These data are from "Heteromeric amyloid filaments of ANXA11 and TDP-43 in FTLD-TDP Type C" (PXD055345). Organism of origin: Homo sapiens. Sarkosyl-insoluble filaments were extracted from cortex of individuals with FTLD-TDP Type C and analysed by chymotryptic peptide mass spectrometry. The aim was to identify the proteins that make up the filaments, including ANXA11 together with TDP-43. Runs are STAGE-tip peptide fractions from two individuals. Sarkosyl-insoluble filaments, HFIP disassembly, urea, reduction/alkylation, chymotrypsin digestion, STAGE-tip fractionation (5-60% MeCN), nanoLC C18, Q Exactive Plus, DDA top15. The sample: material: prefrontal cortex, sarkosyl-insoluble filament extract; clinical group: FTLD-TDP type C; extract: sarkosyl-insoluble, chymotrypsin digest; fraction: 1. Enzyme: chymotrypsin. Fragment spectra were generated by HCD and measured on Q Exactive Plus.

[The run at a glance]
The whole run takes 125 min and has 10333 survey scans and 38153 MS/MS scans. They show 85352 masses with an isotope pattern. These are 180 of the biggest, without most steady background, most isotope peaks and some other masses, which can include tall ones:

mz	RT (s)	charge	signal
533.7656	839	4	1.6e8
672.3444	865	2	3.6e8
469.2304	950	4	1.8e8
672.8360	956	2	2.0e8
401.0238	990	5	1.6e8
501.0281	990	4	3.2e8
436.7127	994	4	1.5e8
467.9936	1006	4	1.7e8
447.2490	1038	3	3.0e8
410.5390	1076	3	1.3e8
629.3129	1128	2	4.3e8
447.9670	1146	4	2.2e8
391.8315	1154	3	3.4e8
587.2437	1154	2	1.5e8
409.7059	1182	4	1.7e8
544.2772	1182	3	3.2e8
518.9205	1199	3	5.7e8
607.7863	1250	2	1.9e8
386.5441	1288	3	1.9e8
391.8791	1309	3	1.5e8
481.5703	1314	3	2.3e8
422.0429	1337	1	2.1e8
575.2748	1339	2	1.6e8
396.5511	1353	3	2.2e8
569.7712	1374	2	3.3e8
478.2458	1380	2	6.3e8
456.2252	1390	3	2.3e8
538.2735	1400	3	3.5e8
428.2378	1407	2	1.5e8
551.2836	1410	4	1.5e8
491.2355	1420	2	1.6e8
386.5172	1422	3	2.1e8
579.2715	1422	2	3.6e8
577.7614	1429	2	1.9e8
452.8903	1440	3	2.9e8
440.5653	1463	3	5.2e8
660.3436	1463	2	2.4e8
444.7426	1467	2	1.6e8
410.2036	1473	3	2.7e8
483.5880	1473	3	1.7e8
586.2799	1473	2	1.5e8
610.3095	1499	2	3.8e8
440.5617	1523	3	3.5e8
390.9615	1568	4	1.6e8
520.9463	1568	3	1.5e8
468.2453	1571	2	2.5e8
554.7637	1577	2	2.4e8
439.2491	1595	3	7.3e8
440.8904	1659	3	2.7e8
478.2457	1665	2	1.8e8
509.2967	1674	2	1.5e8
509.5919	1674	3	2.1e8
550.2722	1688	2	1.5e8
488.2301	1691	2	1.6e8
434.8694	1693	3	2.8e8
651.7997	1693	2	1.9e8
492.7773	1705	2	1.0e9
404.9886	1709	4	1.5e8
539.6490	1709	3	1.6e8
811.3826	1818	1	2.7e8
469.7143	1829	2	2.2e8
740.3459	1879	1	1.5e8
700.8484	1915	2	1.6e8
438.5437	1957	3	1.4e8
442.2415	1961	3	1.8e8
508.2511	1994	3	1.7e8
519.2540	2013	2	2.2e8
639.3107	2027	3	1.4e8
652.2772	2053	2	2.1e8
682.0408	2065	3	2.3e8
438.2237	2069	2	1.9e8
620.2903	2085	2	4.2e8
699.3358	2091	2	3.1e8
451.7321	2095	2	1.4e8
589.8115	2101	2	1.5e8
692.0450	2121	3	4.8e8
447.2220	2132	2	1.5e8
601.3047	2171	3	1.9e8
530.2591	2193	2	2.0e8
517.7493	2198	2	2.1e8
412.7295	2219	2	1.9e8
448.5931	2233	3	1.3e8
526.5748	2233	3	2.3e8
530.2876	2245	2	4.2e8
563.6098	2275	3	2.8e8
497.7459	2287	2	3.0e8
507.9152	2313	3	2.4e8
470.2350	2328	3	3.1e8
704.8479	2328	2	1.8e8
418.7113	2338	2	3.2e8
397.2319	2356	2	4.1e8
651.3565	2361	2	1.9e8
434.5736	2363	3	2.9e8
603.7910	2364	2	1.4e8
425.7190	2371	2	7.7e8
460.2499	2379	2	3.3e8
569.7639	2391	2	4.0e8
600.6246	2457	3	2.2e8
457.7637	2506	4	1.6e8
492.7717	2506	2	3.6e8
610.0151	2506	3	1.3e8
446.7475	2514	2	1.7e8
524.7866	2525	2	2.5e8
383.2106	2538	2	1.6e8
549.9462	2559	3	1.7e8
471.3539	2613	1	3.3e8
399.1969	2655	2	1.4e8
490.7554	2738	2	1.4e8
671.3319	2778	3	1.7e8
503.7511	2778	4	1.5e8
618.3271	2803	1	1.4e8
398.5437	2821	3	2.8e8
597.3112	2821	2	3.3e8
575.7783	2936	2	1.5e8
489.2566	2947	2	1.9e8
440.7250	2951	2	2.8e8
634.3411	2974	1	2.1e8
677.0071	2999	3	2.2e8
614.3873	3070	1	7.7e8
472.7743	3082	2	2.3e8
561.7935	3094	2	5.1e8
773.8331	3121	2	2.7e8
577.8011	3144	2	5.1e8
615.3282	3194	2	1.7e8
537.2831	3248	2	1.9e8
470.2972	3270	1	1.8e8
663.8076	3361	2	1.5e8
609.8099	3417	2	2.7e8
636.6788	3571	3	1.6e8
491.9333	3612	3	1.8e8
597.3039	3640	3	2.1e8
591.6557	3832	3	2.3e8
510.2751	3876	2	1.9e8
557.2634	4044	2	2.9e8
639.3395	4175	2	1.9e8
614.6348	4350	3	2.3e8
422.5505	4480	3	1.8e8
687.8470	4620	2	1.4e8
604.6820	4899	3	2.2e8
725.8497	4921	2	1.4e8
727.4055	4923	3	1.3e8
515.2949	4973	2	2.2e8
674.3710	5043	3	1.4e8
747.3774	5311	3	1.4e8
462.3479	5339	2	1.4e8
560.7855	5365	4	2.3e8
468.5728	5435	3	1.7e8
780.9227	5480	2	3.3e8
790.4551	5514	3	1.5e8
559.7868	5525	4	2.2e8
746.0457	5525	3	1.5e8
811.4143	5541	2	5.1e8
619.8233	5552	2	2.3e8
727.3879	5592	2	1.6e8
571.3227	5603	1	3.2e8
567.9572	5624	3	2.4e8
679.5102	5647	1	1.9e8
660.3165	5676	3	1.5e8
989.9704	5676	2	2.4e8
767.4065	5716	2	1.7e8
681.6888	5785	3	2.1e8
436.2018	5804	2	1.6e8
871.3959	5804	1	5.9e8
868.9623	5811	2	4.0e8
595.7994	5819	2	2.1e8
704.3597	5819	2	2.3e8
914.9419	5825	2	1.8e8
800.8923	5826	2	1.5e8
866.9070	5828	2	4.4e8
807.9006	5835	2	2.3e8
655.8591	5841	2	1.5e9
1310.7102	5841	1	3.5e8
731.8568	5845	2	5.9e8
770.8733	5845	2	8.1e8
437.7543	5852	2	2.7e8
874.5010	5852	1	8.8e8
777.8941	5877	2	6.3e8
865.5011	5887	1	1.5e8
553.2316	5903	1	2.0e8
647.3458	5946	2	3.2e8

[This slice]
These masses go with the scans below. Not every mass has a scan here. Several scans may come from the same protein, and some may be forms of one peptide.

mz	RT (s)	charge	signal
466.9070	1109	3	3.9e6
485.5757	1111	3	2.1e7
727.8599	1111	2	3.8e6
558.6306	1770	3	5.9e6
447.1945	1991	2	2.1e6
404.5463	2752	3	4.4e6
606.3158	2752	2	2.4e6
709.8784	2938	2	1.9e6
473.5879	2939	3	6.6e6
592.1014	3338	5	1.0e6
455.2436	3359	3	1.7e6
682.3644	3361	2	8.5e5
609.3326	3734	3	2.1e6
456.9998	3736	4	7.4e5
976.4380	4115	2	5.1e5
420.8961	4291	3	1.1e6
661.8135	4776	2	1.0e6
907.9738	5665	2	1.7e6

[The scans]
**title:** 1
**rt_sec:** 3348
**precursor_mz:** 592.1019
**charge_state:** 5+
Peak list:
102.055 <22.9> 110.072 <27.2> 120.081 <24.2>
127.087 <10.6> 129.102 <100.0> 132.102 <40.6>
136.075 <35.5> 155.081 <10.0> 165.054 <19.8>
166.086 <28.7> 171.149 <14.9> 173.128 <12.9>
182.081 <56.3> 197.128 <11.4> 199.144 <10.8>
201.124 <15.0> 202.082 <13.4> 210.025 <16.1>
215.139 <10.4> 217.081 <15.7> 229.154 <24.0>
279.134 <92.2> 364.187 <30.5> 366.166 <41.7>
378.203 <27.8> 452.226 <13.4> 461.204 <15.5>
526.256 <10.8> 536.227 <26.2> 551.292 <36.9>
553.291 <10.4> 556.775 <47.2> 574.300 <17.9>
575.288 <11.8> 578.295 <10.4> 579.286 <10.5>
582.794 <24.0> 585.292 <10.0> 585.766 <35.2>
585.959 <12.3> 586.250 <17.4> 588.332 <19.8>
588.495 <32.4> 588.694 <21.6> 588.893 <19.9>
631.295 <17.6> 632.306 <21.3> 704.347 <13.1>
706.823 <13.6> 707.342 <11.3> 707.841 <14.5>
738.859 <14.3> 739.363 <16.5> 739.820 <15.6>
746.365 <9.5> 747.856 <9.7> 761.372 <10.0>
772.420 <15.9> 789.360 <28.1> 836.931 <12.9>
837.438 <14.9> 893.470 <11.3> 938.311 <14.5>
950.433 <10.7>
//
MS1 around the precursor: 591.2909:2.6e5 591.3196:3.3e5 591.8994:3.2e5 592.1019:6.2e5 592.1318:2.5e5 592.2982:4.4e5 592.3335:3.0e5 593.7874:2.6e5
Assignments:
- 132.102: y1+ +L
- 761.372: y6+
- 772.420: y13++
- 836.931: y14++ +E
- 893.470: y15++ +L
- 536.227: b9++
- 585.766: b10++ +V
- 706.823: b12++ +LE
- 588.495: prec-NH3^5
- 102.055: Imm-E
- 110.072: Imm-H
- 588.694: prec-NH3^5 M+1
- 588.893: prec-NH3^5 M+2
- 837.438: y14++ M+1
Assignment: KSHGKDEEC(cam)VLEAENKKLVEDQEKL via the M+1 peak
Probability correct: 90%

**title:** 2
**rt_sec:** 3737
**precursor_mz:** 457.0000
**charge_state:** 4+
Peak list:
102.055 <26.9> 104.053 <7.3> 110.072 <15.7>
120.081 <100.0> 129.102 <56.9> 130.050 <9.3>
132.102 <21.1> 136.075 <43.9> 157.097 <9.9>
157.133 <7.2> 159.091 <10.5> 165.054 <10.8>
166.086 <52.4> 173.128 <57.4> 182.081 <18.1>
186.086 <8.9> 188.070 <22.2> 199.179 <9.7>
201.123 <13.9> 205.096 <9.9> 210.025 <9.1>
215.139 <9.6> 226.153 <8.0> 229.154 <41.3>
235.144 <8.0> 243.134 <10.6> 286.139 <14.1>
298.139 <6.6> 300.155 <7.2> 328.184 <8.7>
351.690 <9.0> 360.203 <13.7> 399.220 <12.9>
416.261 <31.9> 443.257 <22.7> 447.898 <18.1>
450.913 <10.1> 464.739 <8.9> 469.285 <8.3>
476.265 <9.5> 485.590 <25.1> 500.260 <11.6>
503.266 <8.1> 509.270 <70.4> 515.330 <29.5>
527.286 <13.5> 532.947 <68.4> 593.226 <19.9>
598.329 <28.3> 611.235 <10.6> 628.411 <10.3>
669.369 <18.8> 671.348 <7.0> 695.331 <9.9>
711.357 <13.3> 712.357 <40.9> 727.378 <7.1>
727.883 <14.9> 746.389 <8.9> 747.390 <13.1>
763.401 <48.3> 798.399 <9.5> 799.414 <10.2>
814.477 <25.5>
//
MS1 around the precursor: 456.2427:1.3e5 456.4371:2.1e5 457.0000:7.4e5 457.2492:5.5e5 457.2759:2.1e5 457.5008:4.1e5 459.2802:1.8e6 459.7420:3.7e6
Assignments:
- 132.102: y1+ +L
- 229.154: y2+ +P
- 186.086: b2+ +AN
- 464.739: b8++
- 500.260: b9++ +A
- 447.898: b12+++ +EGR
- 727.883: b13++ +L
- 485.590: b13+++
- 763.401: b14++ +A
- 509.270: b14+++
- 532.947: b15+++ +A
- 102.055: Imm-E
Assignment: ANKKDLEEAEGRLAAPL
Probability correct: 99%

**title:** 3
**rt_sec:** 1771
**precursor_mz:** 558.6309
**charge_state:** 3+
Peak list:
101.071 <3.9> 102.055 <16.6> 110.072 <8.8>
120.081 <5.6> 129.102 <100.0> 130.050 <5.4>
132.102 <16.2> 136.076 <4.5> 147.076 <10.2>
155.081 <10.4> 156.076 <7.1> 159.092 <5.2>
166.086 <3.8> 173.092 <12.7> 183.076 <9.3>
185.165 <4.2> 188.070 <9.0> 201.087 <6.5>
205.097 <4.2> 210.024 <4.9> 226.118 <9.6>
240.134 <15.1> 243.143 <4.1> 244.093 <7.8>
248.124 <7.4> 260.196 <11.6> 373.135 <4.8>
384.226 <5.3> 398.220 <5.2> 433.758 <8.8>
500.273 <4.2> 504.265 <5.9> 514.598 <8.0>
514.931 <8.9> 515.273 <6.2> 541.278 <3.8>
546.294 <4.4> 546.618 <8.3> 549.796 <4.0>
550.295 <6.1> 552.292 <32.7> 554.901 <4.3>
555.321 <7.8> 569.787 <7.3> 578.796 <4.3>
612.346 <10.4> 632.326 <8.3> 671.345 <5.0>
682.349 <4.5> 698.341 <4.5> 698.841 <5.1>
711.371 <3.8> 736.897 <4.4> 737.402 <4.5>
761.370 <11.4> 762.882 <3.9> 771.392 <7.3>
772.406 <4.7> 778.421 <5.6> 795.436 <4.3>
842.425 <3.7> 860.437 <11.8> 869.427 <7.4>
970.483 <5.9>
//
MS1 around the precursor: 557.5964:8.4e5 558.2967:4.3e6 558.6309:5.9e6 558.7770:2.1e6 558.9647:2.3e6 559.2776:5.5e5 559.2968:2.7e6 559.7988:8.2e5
Assignments:
- 132.102: y1+ +L
- 260.196: y2+ +K
- 632.326: y5+ +DQE
- 761.370: y6+ +E
- 860.437: y7+ +V
- 736.897: y12++
- 201.087: b2+ +EA
- 578.796: b10++
- 771.392: b13++ +QEK
- 500.273: y4-NH3+
- 842.425: y7-H2O+
- 183.076: b2-H2O+
- 682.349: b6-H2O+
- 795.436: b7-H2O+
- 398.220: b7-H2O++
- 569.787: b10-H2O++
- 698.341: b12-H2O++
- 762.882: b13-NH3++
- 102.055: a1+
- 173.092: a2+
- 552.292: prec-H2O+++
- 373.135: internal EDQ
- 101.071: Imm-Q
- 698.841: b12-H2O++ M+1
- 737.402: y12++ M+1
Assignment: EAENKKLVEDQEKL via the M+1 peak
Probability correct: 99%

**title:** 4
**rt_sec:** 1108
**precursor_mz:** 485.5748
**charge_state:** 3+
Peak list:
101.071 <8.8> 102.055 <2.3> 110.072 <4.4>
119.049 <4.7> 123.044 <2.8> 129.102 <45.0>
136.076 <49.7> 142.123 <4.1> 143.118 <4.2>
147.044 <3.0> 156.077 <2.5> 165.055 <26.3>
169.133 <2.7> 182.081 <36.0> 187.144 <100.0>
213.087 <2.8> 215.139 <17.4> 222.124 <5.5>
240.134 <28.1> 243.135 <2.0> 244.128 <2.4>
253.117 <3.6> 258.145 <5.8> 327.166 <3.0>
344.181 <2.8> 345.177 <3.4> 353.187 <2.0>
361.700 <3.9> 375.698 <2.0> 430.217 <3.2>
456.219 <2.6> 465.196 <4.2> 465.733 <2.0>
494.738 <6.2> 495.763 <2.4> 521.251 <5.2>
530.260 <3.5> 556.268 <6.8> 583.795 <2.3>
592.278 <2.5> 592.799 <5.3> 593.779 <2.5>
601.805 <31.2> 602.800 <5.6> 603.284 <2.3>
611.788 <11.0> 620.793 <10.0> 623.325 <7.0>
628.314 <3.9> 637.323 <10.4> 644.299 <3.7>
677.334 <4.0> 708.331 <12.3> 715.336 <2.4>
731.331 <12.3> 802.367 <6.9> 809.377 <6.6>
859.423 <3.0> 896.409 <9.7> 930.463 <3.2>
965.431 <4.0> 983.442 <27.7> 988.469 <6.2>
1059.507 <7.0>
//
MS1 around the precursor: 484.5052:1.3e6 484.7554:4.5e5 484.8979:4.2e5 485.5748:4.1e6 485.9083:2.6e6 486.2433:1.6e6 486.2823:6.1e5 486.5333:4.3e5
Assignments:
- 182.081: y1+ +Y
- 253.117: y2+ +A
- 465.196: y4+ +PD
- 708.331: y6+ +SR
- 809.377: y7+ +T
- 896.409: y8+ +S
- 983.442: y9+ +S
- 556.268: y10++ +K
- 620.793: y11++ +E
- 677.334: y12++ +I
- 215.139: b2+ +TI
- 344.181: b3+ +E
- 495.763: b9++
- 601.805: b11++ +PD
- 637.323: b12++ +A
- 603.284: y5-H2O+
- 965.431: y9-H2O+
- 611.788: y11-H2O++
- 592.799: b11-H2O++
- 628.314: b12-H2O++
- 187.144: a2+
- 213.087: internal PD
- 240.134: internal EK-H2O
- 243.135: internal IE
- 258.145: internal EK
- 327.166: internal EKS-H2O
- 345.177: internal EKS
- 456.219: internal SRPD
- 102.055: Imm-E
- 136.076: Imm-Y
Assignment: TIEKSSTSRPDAY
Probability correct: 99%

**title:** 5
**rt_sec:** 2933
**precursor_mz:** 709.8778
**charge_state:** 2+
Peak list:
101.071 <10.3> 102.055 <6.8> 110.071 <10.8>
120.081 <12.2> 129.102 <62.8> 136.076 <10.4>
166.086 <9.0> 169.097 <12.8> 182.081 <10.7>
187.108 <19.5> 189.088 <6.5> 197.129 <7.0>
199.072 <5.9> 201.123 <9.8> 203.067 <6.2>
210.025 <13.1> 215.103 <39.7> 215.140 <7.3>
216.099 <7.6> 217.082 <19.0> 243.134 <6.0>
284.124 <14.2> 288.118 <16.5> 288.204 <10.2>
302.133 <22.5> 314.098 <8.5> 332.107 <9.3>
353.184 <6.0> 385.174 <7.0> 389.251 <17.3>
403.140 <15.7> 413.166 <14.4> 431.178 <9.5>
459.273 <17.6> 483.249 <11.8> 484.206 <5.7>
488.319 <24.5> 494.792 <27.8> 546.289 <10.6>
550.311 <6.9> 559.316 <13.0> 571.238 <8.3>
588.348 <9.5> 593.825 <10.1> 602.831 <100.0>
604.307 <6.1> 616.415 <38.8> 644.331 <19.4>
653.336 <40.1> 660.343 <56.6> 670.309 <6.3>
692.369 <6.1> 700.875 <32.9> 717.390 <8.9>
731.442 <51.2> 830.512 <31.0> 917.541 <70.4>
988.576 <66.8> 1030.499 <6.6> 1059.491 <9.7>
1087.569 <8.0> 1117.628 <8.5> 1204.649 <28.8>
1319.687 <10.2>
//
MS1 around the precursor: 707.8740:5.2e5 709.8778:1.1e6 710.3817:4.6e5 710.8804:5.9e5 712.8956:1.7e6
Assignments:
- 288.204: y2+ +RL
- 389.251: y3+ +T
- 488.319: y4+ +V
- 616.415: y5+ +K
- 731.442: y6+ +D
- 830.512: y7+ +V
- 917.541: y8+ +S
- 459.273: y8++
- 988.576: y9+ +A
- 494.792: y9++
- 1117.628: y10+ +E
- 559.316: y10++
- 1204.649: y11+ +S
- 602.831: y11++
- 1319.687: y12+ +D
- 660.343: y12++
- 215.103: b2+ +VD
- 302.133: b3+ +S
- 431.178: b4+ +E
- 1030.499: b10+
- 644.331: b12++ +TR
- 550.311: y10-H2O++
- 593.825: y11-H2O++
- 284.124: b3-H2O+
- 413.166: b4-H2O+
- 484.206: b5-H2O+
- 571.238: b6-H2O+
- 670.309: b7-H2O+
- 187.108: a2+
- 700.875: prec-H2O++
- 189.088: internal SE-CO
- 199.072: internal SE-H2O
- 201.123: internal VT
- 203.067: internal DS
- 217.082: internal SE
- 288.118: internal SEA
- 314.098: internal DSE-H2O
- 332.107: internal DSE
- 102.055: Imm-E
Assignment: VDSEASVDKVTRL
Probability correct: 99%

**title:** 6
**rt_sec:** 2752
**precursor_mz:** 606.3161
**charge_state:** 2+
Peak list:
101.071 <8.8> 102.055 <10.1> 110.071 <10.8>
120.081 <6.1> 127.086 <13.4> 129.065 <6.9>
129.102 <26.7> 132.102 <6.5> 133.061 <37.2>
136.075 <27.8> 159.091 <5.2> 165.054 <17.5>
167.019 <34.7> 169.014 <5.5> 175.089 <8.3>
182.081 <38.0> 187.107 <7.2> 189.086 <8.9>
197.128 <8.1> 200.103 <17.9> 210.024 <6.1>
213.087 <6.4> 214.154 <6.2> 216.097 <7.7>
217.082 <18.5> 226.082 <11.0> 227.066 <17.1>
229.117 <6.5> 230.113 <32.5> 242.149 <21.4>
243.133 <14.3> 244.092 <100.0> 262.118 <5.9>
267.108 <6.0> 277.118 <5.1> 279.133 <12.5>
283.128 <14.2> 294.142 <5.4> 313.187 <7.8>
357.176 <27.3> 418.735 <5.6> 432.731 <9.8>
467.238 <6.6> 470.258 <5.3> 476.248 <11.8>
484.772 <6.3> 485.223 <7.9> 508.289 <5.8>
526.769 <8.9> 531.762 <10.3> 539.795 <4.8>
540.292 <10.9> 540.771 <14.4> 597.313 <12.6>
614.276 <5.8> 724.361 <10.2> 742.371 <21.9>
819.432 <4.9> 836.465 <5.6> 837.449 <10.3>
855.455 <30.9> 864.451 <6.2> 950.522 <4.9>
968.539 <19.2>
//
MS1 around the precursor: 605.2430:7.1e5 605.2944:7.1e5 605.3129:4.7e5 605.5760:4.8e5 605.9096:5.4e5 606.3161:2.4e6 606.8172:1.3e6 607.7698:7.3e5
Assignments:
- 132.102: y1+ +L
- 614.276: y5+
- 742.371: y6+ +K
- 855.455: y7+ +L
- 968.539: y8+ +L
- 484.772: y8++
- 244.092: b2+ +DQ
- 357.176: b3+ +L
- 470.258: b4+ +L
- 864.451: b7+ +KEH
- 432.731: b7++
- 476.248: b8++ +S
- 540.771: b9++ +E
- 243.133: y2-H2O+
- 724.361: y6-H2O+
- 837.449: y7-H2O+
- 950.522: y8-H2O+
- 539.795: y9-H2O++
- 540.292: y9-NH3++
- 226.082: b2-H2O+
- 227.066: b2-NH3+
- 467.238: b8-H2O++
- 531.762: b9-H2O++
- 216.097: a2+
- 836.465: a7+
- 597.313: prec-H2O++
- 189.086: internal SE-CO
- 214.154: internal QL-CO
- 217.082: internal SE
- 242.149: internal QL
- 267.108: internal EH
- 508.289: internal LKEH
- 101.071: Imm-Q
- 102.055: Imm-E
- 110.071: Imm-H
Assignment: DQLLKEHSEL
Probability correct: 99%

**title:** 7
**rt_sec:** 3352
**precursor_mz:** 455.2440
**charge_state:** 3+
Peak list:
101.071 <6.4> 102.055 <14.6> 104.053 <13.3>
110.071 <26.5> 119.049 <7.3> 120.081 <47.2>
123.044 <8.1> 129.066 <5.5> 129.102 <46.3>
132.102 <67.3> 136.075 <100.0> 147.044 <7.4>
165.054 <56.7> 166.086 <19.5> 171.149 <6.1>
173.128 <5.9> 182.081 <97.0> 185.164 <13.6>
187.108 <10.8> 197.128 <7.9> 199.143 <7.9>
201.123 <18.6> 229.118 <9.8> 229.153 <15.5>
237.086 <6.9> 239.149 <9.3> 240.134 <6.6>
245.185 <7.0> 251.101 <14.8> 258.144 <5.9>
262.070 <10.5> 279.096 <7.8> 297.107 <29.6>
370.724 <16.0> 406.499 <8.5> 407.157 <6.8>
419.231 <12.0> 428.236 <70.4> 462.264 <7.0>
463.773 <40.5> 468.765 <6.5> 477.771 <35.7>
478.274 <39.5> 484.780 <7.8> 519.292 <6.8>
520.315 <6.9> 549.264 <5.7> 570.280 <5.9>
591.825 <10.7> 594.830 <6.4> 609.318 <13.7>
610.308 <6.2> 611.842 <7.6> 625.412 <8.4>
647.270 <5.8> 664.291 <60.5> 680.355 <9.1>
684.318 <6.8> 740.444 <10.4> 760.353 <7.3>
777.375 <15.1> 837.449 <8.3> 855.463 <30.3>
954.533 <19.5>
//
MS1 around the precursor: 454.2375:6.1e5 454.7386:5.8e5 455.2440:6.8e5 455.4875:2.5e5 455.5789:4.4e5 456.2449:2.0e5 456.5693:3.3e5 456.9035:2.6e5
Assignments:
- 182.081: y1+ +Y
- 297.107: y2+ +D
- 625.412: b6+
- 740.444: b7+ +D
- 370.724: b7++
- 855.463: b8+ +D
- 428.236: b8++
- 954.533: b9+ +V
- 477.771: b9++
- 591.825: b11++ +ID
- 279.096: y2-H2O+
- 239.149: b2-NH3+
- 120.081: b2-NH3++
- 837.449: b8-H2O+
- 419.231: b8-H2O++
- 468.765: b9-H2O++
- 101.071: internal GA-CO
- 129.066: internal GA
- 201.123: internal ID-CO
- 229.118: internal ID
- 136.075: Imm-Y
- 478.274: b9++ M+1
Assignment: VRKLGADDVIDY
Probability correct: 99%

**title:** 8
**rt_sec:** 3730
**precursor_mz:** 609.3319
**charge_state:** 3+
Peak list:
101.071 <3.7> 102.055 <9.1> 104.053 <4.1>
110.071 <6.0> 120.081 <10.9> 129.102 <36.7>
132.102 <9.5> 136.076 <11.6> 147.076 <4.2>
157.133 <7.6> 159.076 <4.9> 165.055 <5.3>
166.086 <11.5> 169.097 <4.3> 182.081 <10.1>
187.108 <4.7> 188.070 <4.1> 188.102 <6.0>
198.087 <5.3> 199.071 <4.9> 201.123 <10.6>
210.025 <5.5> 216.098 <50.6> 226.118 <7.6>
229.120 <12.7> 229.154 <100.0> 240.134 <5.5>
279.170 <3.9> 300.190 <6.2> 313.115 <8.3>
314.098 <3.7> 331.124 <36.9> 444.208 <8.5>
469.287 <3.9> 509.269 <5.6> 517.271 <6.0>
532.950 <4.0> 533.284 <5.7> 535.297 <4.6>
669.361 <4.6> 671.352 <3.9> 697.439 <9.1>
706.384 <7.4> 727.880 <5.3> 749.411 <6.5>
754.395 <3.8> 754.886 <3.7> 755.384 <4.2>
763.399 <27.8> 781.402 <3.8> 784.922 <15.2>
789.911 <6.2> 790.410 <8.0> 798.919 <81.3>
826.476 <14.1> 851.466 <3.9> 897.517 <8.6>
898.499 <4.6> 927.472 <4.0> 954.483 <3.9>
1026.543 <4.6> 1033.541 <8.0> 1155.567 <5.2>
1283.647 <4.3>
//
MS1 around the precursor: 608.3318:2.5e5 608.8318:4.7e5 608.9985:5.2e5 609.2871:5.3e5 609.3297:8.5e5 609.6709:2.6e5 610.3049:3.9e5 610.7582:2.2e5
Assignments:
- 132.102: y1+ +L
- 229.154: y2+ +P
- 300.190: y3+ +A
- 697.439: y7+
- 826.476: y8+ +E
- 897.517: y9+ +A
- 1026.543: y10+ +E
- 671.352: b12++
- 727.880: b13++ +L
- 763.399: b14++ +A
- 798.919: b15++ +A
- 754.395: b14-H2O++
- 754.886: b14-NH3++
- 789.911: b15-H2O++
- 790.410: b15-NH3++
- 169.097: internal AP
- 240.134: internal AAP
- 102.055: Imm-E
- 755.384: b14-NH3++ M+1
Assignment: ANKKDLEEAEGRLAAPL via the M+1 peak
Probability correct: 99%

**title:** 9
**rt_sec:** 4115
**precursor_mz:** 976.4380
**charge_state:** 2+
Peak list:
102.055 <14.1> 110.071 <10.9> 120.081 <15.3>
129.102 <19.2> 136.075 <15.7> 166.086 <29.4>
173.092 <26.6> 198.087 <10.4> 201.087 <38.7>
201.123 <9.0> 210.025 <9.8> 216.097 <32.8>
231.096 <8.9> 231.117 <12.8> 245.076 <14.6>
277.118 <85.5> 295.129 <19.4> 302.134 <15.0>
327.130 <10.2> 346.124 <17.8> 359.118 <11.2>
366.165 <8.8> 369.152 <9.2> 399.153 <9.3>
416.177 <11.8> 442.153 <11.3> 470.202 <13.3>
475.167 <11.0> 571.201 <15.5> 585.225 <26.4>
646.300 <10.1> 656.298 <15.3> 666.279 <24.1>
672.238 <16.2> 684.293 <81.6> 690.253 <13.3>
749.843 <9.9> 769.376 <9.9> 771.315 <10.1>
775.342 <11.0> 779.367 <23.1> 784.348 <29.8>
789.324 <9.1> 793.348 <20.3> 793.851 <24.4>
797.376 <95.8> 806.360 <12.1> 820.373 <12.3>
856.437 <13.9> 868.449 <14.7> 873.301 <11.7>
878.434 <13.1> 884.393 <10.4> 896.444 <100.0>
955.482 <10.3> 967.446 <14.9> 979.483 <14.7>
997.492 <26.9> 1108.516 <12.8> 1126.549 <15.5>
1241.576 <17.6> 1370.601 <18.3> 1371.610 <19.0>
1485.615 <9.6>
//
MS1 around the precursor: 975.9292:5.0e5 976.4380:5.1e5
Assignments:
- 166.086: y1+ +F
- 295.129: y2+ +E
- 366.165: y3+ +A
- 369.152: b4+
- 470.202: b5+ +T
- 585.225: b6+ +D
- 684.293: b7+ +V
- 797.376: b8+ +I
- 896.444: b9+ +V
- 997.492: b10+ +T
- 1370.601: b13+ +EDE
- 793.348: b15++ +NT
- 277.118: y2-H2O+
- 666.279: b7-H2O+
- 779.367: b8-H2O+
- 878.434: b9-H2O+
- 979.483: b10-H2O+
- 1108.516: b11-H2O+
- 784.348: b15-H2O++
- 884.393: b17-H2O++
- 656.298: a7+
- 868.449: a9+
- 173.092: internal TA
- 198.087: internal NT-H2O
- 201.087: internal AE
- 201.123: internal VT
- 216.097: internal NT
- 231.096: internal TE
- 245.076: internal ED
- 302.134: internal TAE
- 346.124: internal TED
- 359.118: internal DEN
- 416.177: internal ENTA
- 475.167: internal TEDE
- 102.055: Imm-E
- 110.071: Imm-H
- 120.081: Imm-F
- 793.851: b15++ M+1
- 1371.610: b13+ M+1
Assignment: GSSHTDVIVTEDENTAEF via the M+1 peak
Probability correct: 90%

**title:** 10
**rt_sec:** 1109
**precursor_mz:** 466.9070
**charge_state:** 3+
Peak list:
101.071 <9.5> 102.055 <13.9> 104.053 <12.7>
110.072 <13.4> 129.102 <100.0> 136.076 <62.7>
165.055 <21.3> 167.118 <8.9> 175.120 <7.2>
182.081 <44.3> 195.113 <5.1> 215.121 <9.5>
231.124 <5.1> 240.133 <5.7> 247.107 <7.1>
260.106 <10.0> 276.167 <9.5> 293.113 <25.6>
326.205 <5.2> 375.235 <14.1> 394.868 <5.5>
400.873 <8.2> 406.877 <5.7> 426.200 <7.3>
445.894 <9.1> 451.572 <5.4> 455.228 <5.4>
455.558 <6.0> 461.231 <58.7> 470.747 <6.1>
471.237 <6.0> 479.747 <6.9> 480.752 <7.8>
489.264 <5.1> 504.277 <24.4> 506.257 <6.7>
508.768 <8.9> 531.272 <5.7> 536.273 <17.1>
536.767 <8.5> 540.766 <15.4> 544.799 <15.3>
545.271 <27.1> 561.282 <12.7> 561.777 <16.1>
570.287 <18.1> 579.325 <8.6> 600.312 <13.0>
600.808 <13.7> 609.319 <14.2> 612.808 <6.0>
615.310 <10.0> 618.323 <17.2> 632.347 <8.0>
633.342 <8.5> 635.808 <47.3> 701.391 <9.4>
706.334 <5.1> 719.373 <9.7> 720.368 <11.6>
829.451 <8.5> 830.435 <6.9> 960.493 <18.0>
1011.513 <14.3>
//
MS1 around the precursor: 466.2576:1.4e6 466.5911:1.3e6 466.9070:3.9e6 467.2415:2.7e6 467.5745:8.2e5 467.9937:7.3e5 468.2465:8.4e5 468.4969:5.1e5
Assignments:
- 182.081: y1+ +Y
- 1011.513: y8+
- 506.257: y8++
- 570.287: y9++ +Q
- 635.808: y10++ +M
- 960.493: b8+
- 480.752: b8++
- 544.799: b9++ +K
- 609.319: b10++ +E
- 293.113: y2-H2O+
- 561.282: y9-H2O++
- 561.777: y9-NH3++
- 600.312: b10-H2O++
- 600.808: b10-NH3++
- 461.231: prec-NH3+++
- 260.106: internal MQ
- 101.071: Imm-Q
- 102.055: Imm-E
- 104.053: Imm-M
- 136.076: Imm-Y
Assignment: KMQSERLSKEY
Probability correct: 99%

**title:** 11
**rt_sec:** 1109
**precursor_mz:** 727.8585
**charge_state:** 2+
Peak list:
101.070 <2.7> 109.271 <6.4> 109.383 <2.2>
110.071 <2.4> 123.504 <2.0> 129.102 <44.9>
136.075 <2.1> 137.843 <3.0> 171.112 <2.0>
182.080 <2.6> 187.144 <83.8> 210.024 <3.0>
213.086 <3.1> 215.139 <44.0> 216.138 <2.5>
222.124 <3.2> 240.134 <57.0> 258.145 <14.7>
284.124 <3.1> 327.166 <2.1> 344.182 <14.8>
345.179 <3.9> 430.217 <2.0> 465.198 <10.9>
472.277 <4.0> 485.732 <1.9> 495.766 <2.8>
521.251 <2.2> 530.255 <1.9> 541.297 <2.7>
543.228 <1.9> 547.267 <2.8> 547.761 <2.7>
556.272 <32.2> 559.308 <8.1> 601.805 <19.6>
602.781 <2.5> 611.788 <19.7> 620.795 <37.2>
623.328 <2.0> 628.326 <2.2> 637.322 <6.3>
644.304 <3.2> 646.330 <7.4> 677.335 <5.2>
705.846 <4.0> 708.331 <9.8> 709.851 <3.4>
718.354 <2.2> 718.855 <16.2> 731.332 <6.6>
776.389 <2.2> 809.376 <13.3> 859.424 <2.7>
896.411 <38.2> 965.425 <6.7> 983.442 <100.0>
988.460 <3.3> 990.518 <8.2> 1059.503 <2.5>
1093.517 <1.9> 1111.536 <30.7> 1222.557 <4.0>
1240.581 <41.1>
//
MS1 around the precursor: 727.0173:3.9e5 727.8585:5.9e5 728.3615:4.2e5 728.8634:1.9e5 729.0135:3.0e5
Same neutral mass as scan 4, at another charge and at about the same time. Shared peaks include scan 4's y4+, y6+, y7+, y8+, y9+, y10++, y11++ and y12++.
Assignments:
- 182.080: y1+ +Y
- 465.198: y4+ +PDA
- 708.331: y6+ +SR
- 809.376: y7+ +T
- 896.411: y8+ +S
- 983.442: y9+ +S
- 1111.536: y10+ +K
- 556.272: y10++
- 1240.581: y11+ +E
- 620.795: y11++
- 677.335: y12++ +I
- 215.139: b2+ +TI
- 344.182: b3+ +E
- 472.277: b4+ +K
- 559.308: b5+ +S
- 990.518: b9+
- 495.766: b9++
- 601.805: b11++ +PD
- 637.322: b12++ +A
- 965.425: y9-H2O+
- 1093.517: y10-H2O+
- 547.267: y10-H2O++
- 547.761: y10-NH3++
- 611.788: y11-H2O++
- 541.297: b5-H2O+
- 628.326: b6-H2O+
- 187.144: a2+
- 718.855: prec-H2O++
- 213.086: internal PD
- 240.134: internal EK-H2O
- 258.145: internal EK
- 284.124: internal PDA
- 327.166: internal EKS-H2O
- 345.179: internal EKS
- 136.075: Imm-Y
Assignment: TIEKSSTSRPDAY
Probability correct: 99%

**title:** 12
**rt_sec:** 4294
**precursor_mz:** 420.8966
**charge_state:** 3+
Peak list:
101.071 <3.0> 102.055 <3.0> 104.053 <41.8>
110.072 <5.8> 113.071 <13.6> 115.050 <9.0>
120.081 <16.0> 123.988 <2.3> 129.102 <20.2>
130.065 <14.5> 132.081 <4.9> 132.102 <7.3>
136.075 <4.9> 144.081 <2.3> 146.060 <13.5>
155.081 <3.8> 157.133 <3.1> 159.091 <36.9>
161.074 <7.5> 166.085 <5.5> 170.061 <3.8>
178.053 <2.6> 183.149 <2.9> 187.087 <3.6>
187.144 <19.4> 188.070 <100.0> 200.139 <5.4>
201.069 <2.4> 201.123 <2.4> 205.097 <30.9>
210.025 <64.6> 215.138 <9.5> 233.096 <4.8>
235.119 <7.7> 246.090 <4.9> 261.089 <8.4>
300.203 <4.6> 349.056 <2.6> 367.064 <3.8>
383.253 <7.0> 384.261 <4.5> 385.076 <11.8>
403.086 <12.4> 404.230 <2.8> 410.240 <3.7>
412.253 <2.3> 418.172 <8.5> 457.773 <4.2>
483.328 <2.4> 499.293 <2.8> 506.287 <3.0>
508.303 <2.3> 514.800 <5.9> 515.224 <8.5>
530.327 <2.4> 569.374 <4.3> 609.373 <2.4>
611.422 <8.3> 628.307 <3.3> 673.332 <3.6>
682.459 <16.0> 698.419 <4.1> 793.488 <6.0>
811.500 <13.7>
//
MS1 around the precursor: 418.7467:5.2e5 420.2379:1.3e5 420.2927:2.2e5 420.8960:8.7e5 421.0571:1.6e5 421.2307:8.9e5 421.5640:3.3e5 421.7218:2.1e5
Assignments: none
Assignment: unassigned

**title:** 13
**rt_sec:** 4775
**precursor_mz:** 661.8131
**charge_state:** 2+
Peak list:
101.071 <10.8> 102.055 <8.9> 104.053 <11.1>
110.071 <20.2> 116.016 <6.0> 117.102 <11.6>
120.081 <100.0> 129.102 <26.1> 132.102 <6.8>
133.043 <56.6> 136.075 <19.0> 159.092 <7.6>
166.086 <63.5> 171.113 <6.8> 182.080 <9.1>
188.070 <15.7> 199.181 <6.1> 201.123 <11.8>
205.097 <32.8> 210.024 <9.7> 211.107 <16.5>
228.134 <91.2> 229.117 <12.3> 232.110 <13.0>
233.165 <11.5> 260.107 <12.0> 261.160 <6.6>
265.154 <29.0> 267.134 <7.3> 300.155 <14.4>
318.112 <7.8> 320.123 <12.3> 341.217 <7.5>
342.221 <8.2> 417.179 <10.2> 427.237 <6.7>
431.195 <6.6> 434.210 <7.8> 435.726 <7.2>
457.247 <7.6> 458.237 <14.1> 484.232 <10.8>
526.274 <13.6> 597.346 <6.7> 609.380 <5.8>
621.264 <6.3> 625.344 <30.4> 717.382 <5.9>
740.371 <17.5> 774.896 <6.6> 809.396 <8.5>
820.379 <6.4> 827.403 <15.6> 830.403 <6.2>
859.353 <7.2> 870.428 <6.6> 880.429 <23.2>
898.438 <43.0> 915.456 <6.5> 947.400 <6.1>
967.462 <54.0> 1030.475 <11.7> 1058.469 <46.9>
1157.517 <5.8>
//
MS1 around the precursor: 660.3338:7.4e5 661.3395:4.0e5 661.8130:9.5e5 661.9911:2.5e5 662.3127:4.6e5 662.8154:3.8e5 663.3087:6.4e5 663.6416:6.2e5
Assignments:
- 166.086: y1+ +F
- 265.154: y2+ +V
- 261.160: b2+ +FL
- 526.274: b4+ +QH
- 625.344: b5+ +V
- 740.371: b6+ +D
- 827.403: b7+ +S
- 898.438: b8+ +A
- 1058.469: b9+ +C(cam)
- 809.396: b7-H2O+
- 880.429: b8-H2O+
- 233.165: a2+
- 597.346: a5+
- 1030.475: a9+
- 101.071: Imm-Q
- 110.071: Imm-H
- 120.081: Imm-F
- 133.043: Imm-C(cam)
Assignment: FLQHVDSAC(cam)VF
Probability correct: 99%

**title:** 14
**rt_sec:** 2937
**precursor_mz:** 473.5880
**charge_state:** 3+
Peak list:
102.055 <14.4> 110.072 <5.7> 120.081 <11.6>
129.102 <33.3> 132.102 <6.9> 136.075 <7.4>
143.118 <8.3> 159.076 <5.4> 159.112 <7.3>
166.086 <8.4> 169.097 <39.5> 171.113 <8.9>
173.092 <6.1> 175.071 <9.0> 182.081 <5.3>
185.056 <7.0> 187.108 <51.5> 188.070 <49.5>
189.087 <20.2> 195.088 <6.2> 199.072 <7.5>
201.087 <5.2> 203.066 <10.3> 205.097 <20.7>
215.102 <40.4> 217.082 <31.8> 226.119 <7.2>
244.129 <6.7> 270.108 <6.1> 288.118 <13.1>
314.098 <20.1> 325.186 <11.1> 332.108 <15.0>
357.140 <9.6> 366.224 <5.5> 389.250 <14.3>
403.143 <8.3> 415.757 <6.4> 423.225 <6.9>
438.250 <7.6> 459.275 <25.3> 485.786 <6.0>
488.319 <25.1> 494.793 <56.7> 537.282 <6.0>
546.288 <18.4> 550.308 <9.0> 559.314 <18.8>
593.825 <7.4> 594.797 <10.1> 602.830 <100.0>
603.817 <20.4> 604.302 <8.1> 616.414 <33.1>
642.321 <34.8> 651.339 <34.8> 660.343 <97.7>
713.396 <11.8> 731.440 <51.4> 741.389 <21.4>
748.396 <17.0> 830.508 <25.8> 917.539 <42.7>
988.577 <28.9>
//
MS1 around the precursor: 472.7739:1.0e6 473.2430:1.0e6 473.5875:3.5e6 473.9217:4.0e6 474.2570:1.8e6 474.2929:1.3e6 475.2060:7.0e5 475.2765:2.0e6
Same neutral mass as scan 5, in a different charge state and at about the same time. Shared peaks include that scan's y7+, y8+, y8++, y9+, y9++, y10++, y11++ and y12++.
Assignments:
- 132.102: y1+ +L
- 389.250: y3+ +TR
- 488.319: y4+ +V
- 616.414: y5+ +K
- 731.440: y6+ +D
- 366.224: y6++
- 830.508: y7+ +V
- 415.757: y7++
- 917.539: y8+ +S
- 459.275: y8++
- 988.577: y9+ +A
- 494.793: y9++
- 559.314: y10++ +E
- 602.830: y11++ +S
- 660.343: y12++ +D
- 215.102: b2+ +VD
- 485.786: y9-H2O++
- 550.308: y10-H2O++
- 593.825: y11-H2O++
- 651.339: y12-H2O++
- 187.108: a2+
- 159.076: internal AS
- 173.092: internal EA-CO
- 175.071: internal DS-CO
- 185.056: internal DS-H2O
- 189.087: internal SE-CO
- 199.072: internal SE-H2O
- 201.087: internal EA
- 203.066: internal DS
- 217.082: internal SE
- 244.129: internal DK
- 270.108: internal SEA-H2O
- 288.118: internal SEA
- 314.098: internal DSE-H2O
- 332.108: internal DSE
- 403.143: internal DSEA
- 102.055: Imm-E
Assignment: VDSEASVDKVTRL
Probability correct: 99%

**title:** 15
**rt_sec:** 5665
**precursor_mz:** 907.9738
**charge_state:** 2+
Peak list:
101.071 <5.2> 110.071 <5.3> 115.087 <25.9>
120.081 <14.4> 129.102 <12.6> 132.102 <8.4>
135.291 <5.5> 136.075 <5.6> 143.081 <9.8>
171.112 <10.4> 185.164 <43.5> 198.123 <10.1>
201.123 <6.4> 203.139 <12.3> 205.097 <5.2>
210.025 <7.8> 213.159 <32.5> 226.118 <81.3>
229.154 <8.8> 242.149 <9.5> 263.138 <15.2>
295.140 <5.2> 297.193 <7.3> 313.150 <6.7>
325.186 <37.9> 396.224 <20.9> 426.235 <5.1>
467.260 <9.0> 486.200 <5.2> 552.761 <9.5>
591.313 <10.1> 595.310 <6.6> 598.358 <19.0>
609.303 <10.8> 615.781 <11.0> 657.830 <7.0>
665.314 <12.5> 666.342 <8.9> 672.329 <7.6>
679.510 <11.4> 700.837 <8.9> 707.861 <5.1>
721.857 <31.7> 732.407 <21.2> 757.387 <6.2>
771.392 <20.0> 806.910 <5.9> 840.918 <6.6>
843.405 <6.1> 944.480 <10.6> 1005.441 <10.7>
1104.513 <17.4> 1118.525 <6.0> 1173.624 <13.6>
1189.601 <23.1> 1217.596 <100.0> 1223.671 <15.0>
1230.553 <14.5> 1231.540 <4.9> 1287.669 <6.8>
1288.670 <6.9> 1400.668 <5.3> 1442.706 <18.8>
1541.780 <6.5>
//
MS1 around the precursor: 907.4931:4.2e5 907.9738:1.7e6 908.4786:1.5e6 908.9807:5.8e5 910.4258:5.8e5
Assignments:
- 132.102: y1+ +L
- 203.139: y2+ +A
- 598.358: y6+
- 213.159: b2+ +VI
- 732.407: b6+
- 944.480: b8+ +PD
- 1104.513: b9+ +C(cam)
- 552.761: b9++
- 1217.596: b10+ +L
- 609.303: b10++
- 657.830: b11++ +P
- 1442.706: b12+ +Q
- 721.857: b12++
- 1541.780: b13+ +V
- 771.392: b13++
- 806.910: b14++ +A
- 185.164: a2+
- 1189.601: a10+
- 115.087: internal AA-CO
- 143.081: internal AA
- 171.112: internal VA
- 198.123: internal PQ-CO
- 226.118: internal PQ
- 242.149: internal VAA
- 325.186: internal PQV
- 396.224: internal PQVA
- 467.260: internal PQVAA
- 486.200: internal PDC(cam)L
- 101.071: Imm-Q
- 120.081: Imm-F
Assignment: VIFESRPDC(cam)LPQVAAL
Probability correct: 99%

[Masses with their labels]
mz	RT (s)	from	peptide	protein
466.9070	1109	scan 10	KMQSERLSKEY	BCAP29
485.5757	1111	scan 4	TIEKSSTSRPDAY	BCAP29
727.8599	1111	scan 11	TIEKSSTSRPDAY	BCAP29
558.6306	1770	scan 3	EAENKKLVEDQEKL via the M+1 peak	BCAP29
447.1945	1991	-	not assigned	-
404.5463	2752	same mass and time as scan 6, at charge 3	DQLLKEHSEL	BCAP29
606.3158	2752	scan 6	DQLLKEHSEL	BCAP29
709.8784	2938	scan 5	VDSEASVDKVTRL	ALDH18A1
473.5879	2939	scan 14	VDSEASVDKVTRL	ALDH18A1
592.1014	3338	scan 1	KSHGKDEEC(cam)VLEAENKKLVEDQEKL via the M+1 peak	BCAP29
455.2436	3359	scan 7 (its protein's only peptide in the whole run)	VRKLGADDVIDY	RTN4IP1 (rests on one peptide)
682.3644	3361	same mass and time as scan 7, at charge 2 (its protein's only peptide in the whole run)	VRKLGADDVIDY	RTN4IP1 (rests on one peptide)
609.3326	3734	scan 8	ANKKDLEEAEGRLAAPL via the M+1 peak	ALDH18A1
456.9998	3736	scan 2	ANKKDLEEAEGRLAAPL	ALDH18A1
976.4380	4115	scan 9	GSSHTDVIVTEDENTAEF via the M+1 peak	ALDH18A1
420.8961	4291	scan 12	not assigned	-
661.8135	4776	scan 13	FLQHVDSAC(cam)VF	ALDH18A1
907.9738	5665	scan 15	VIFESRPDC(cam)LPQVAAL	ALDH18A1

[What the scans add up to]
- Scans 1, 3, 4, 6, 10 and 11: 5 peptides of B-cell receptor-associated protein 29 (BCAP29, Q9UHQ4). These scans cover residues 78-90, 163-187 and 209-229 of its 241 residues.
- Scans 2, 5, 8, 9, 13, 14 and 15: 5 peptides of Delta-1-pyrroline-5-carboxylate synthase (ALDH18A1, P54886). These scans cover residues 406-422, 478-493, 588-600 and 692-720 of its 795 residues.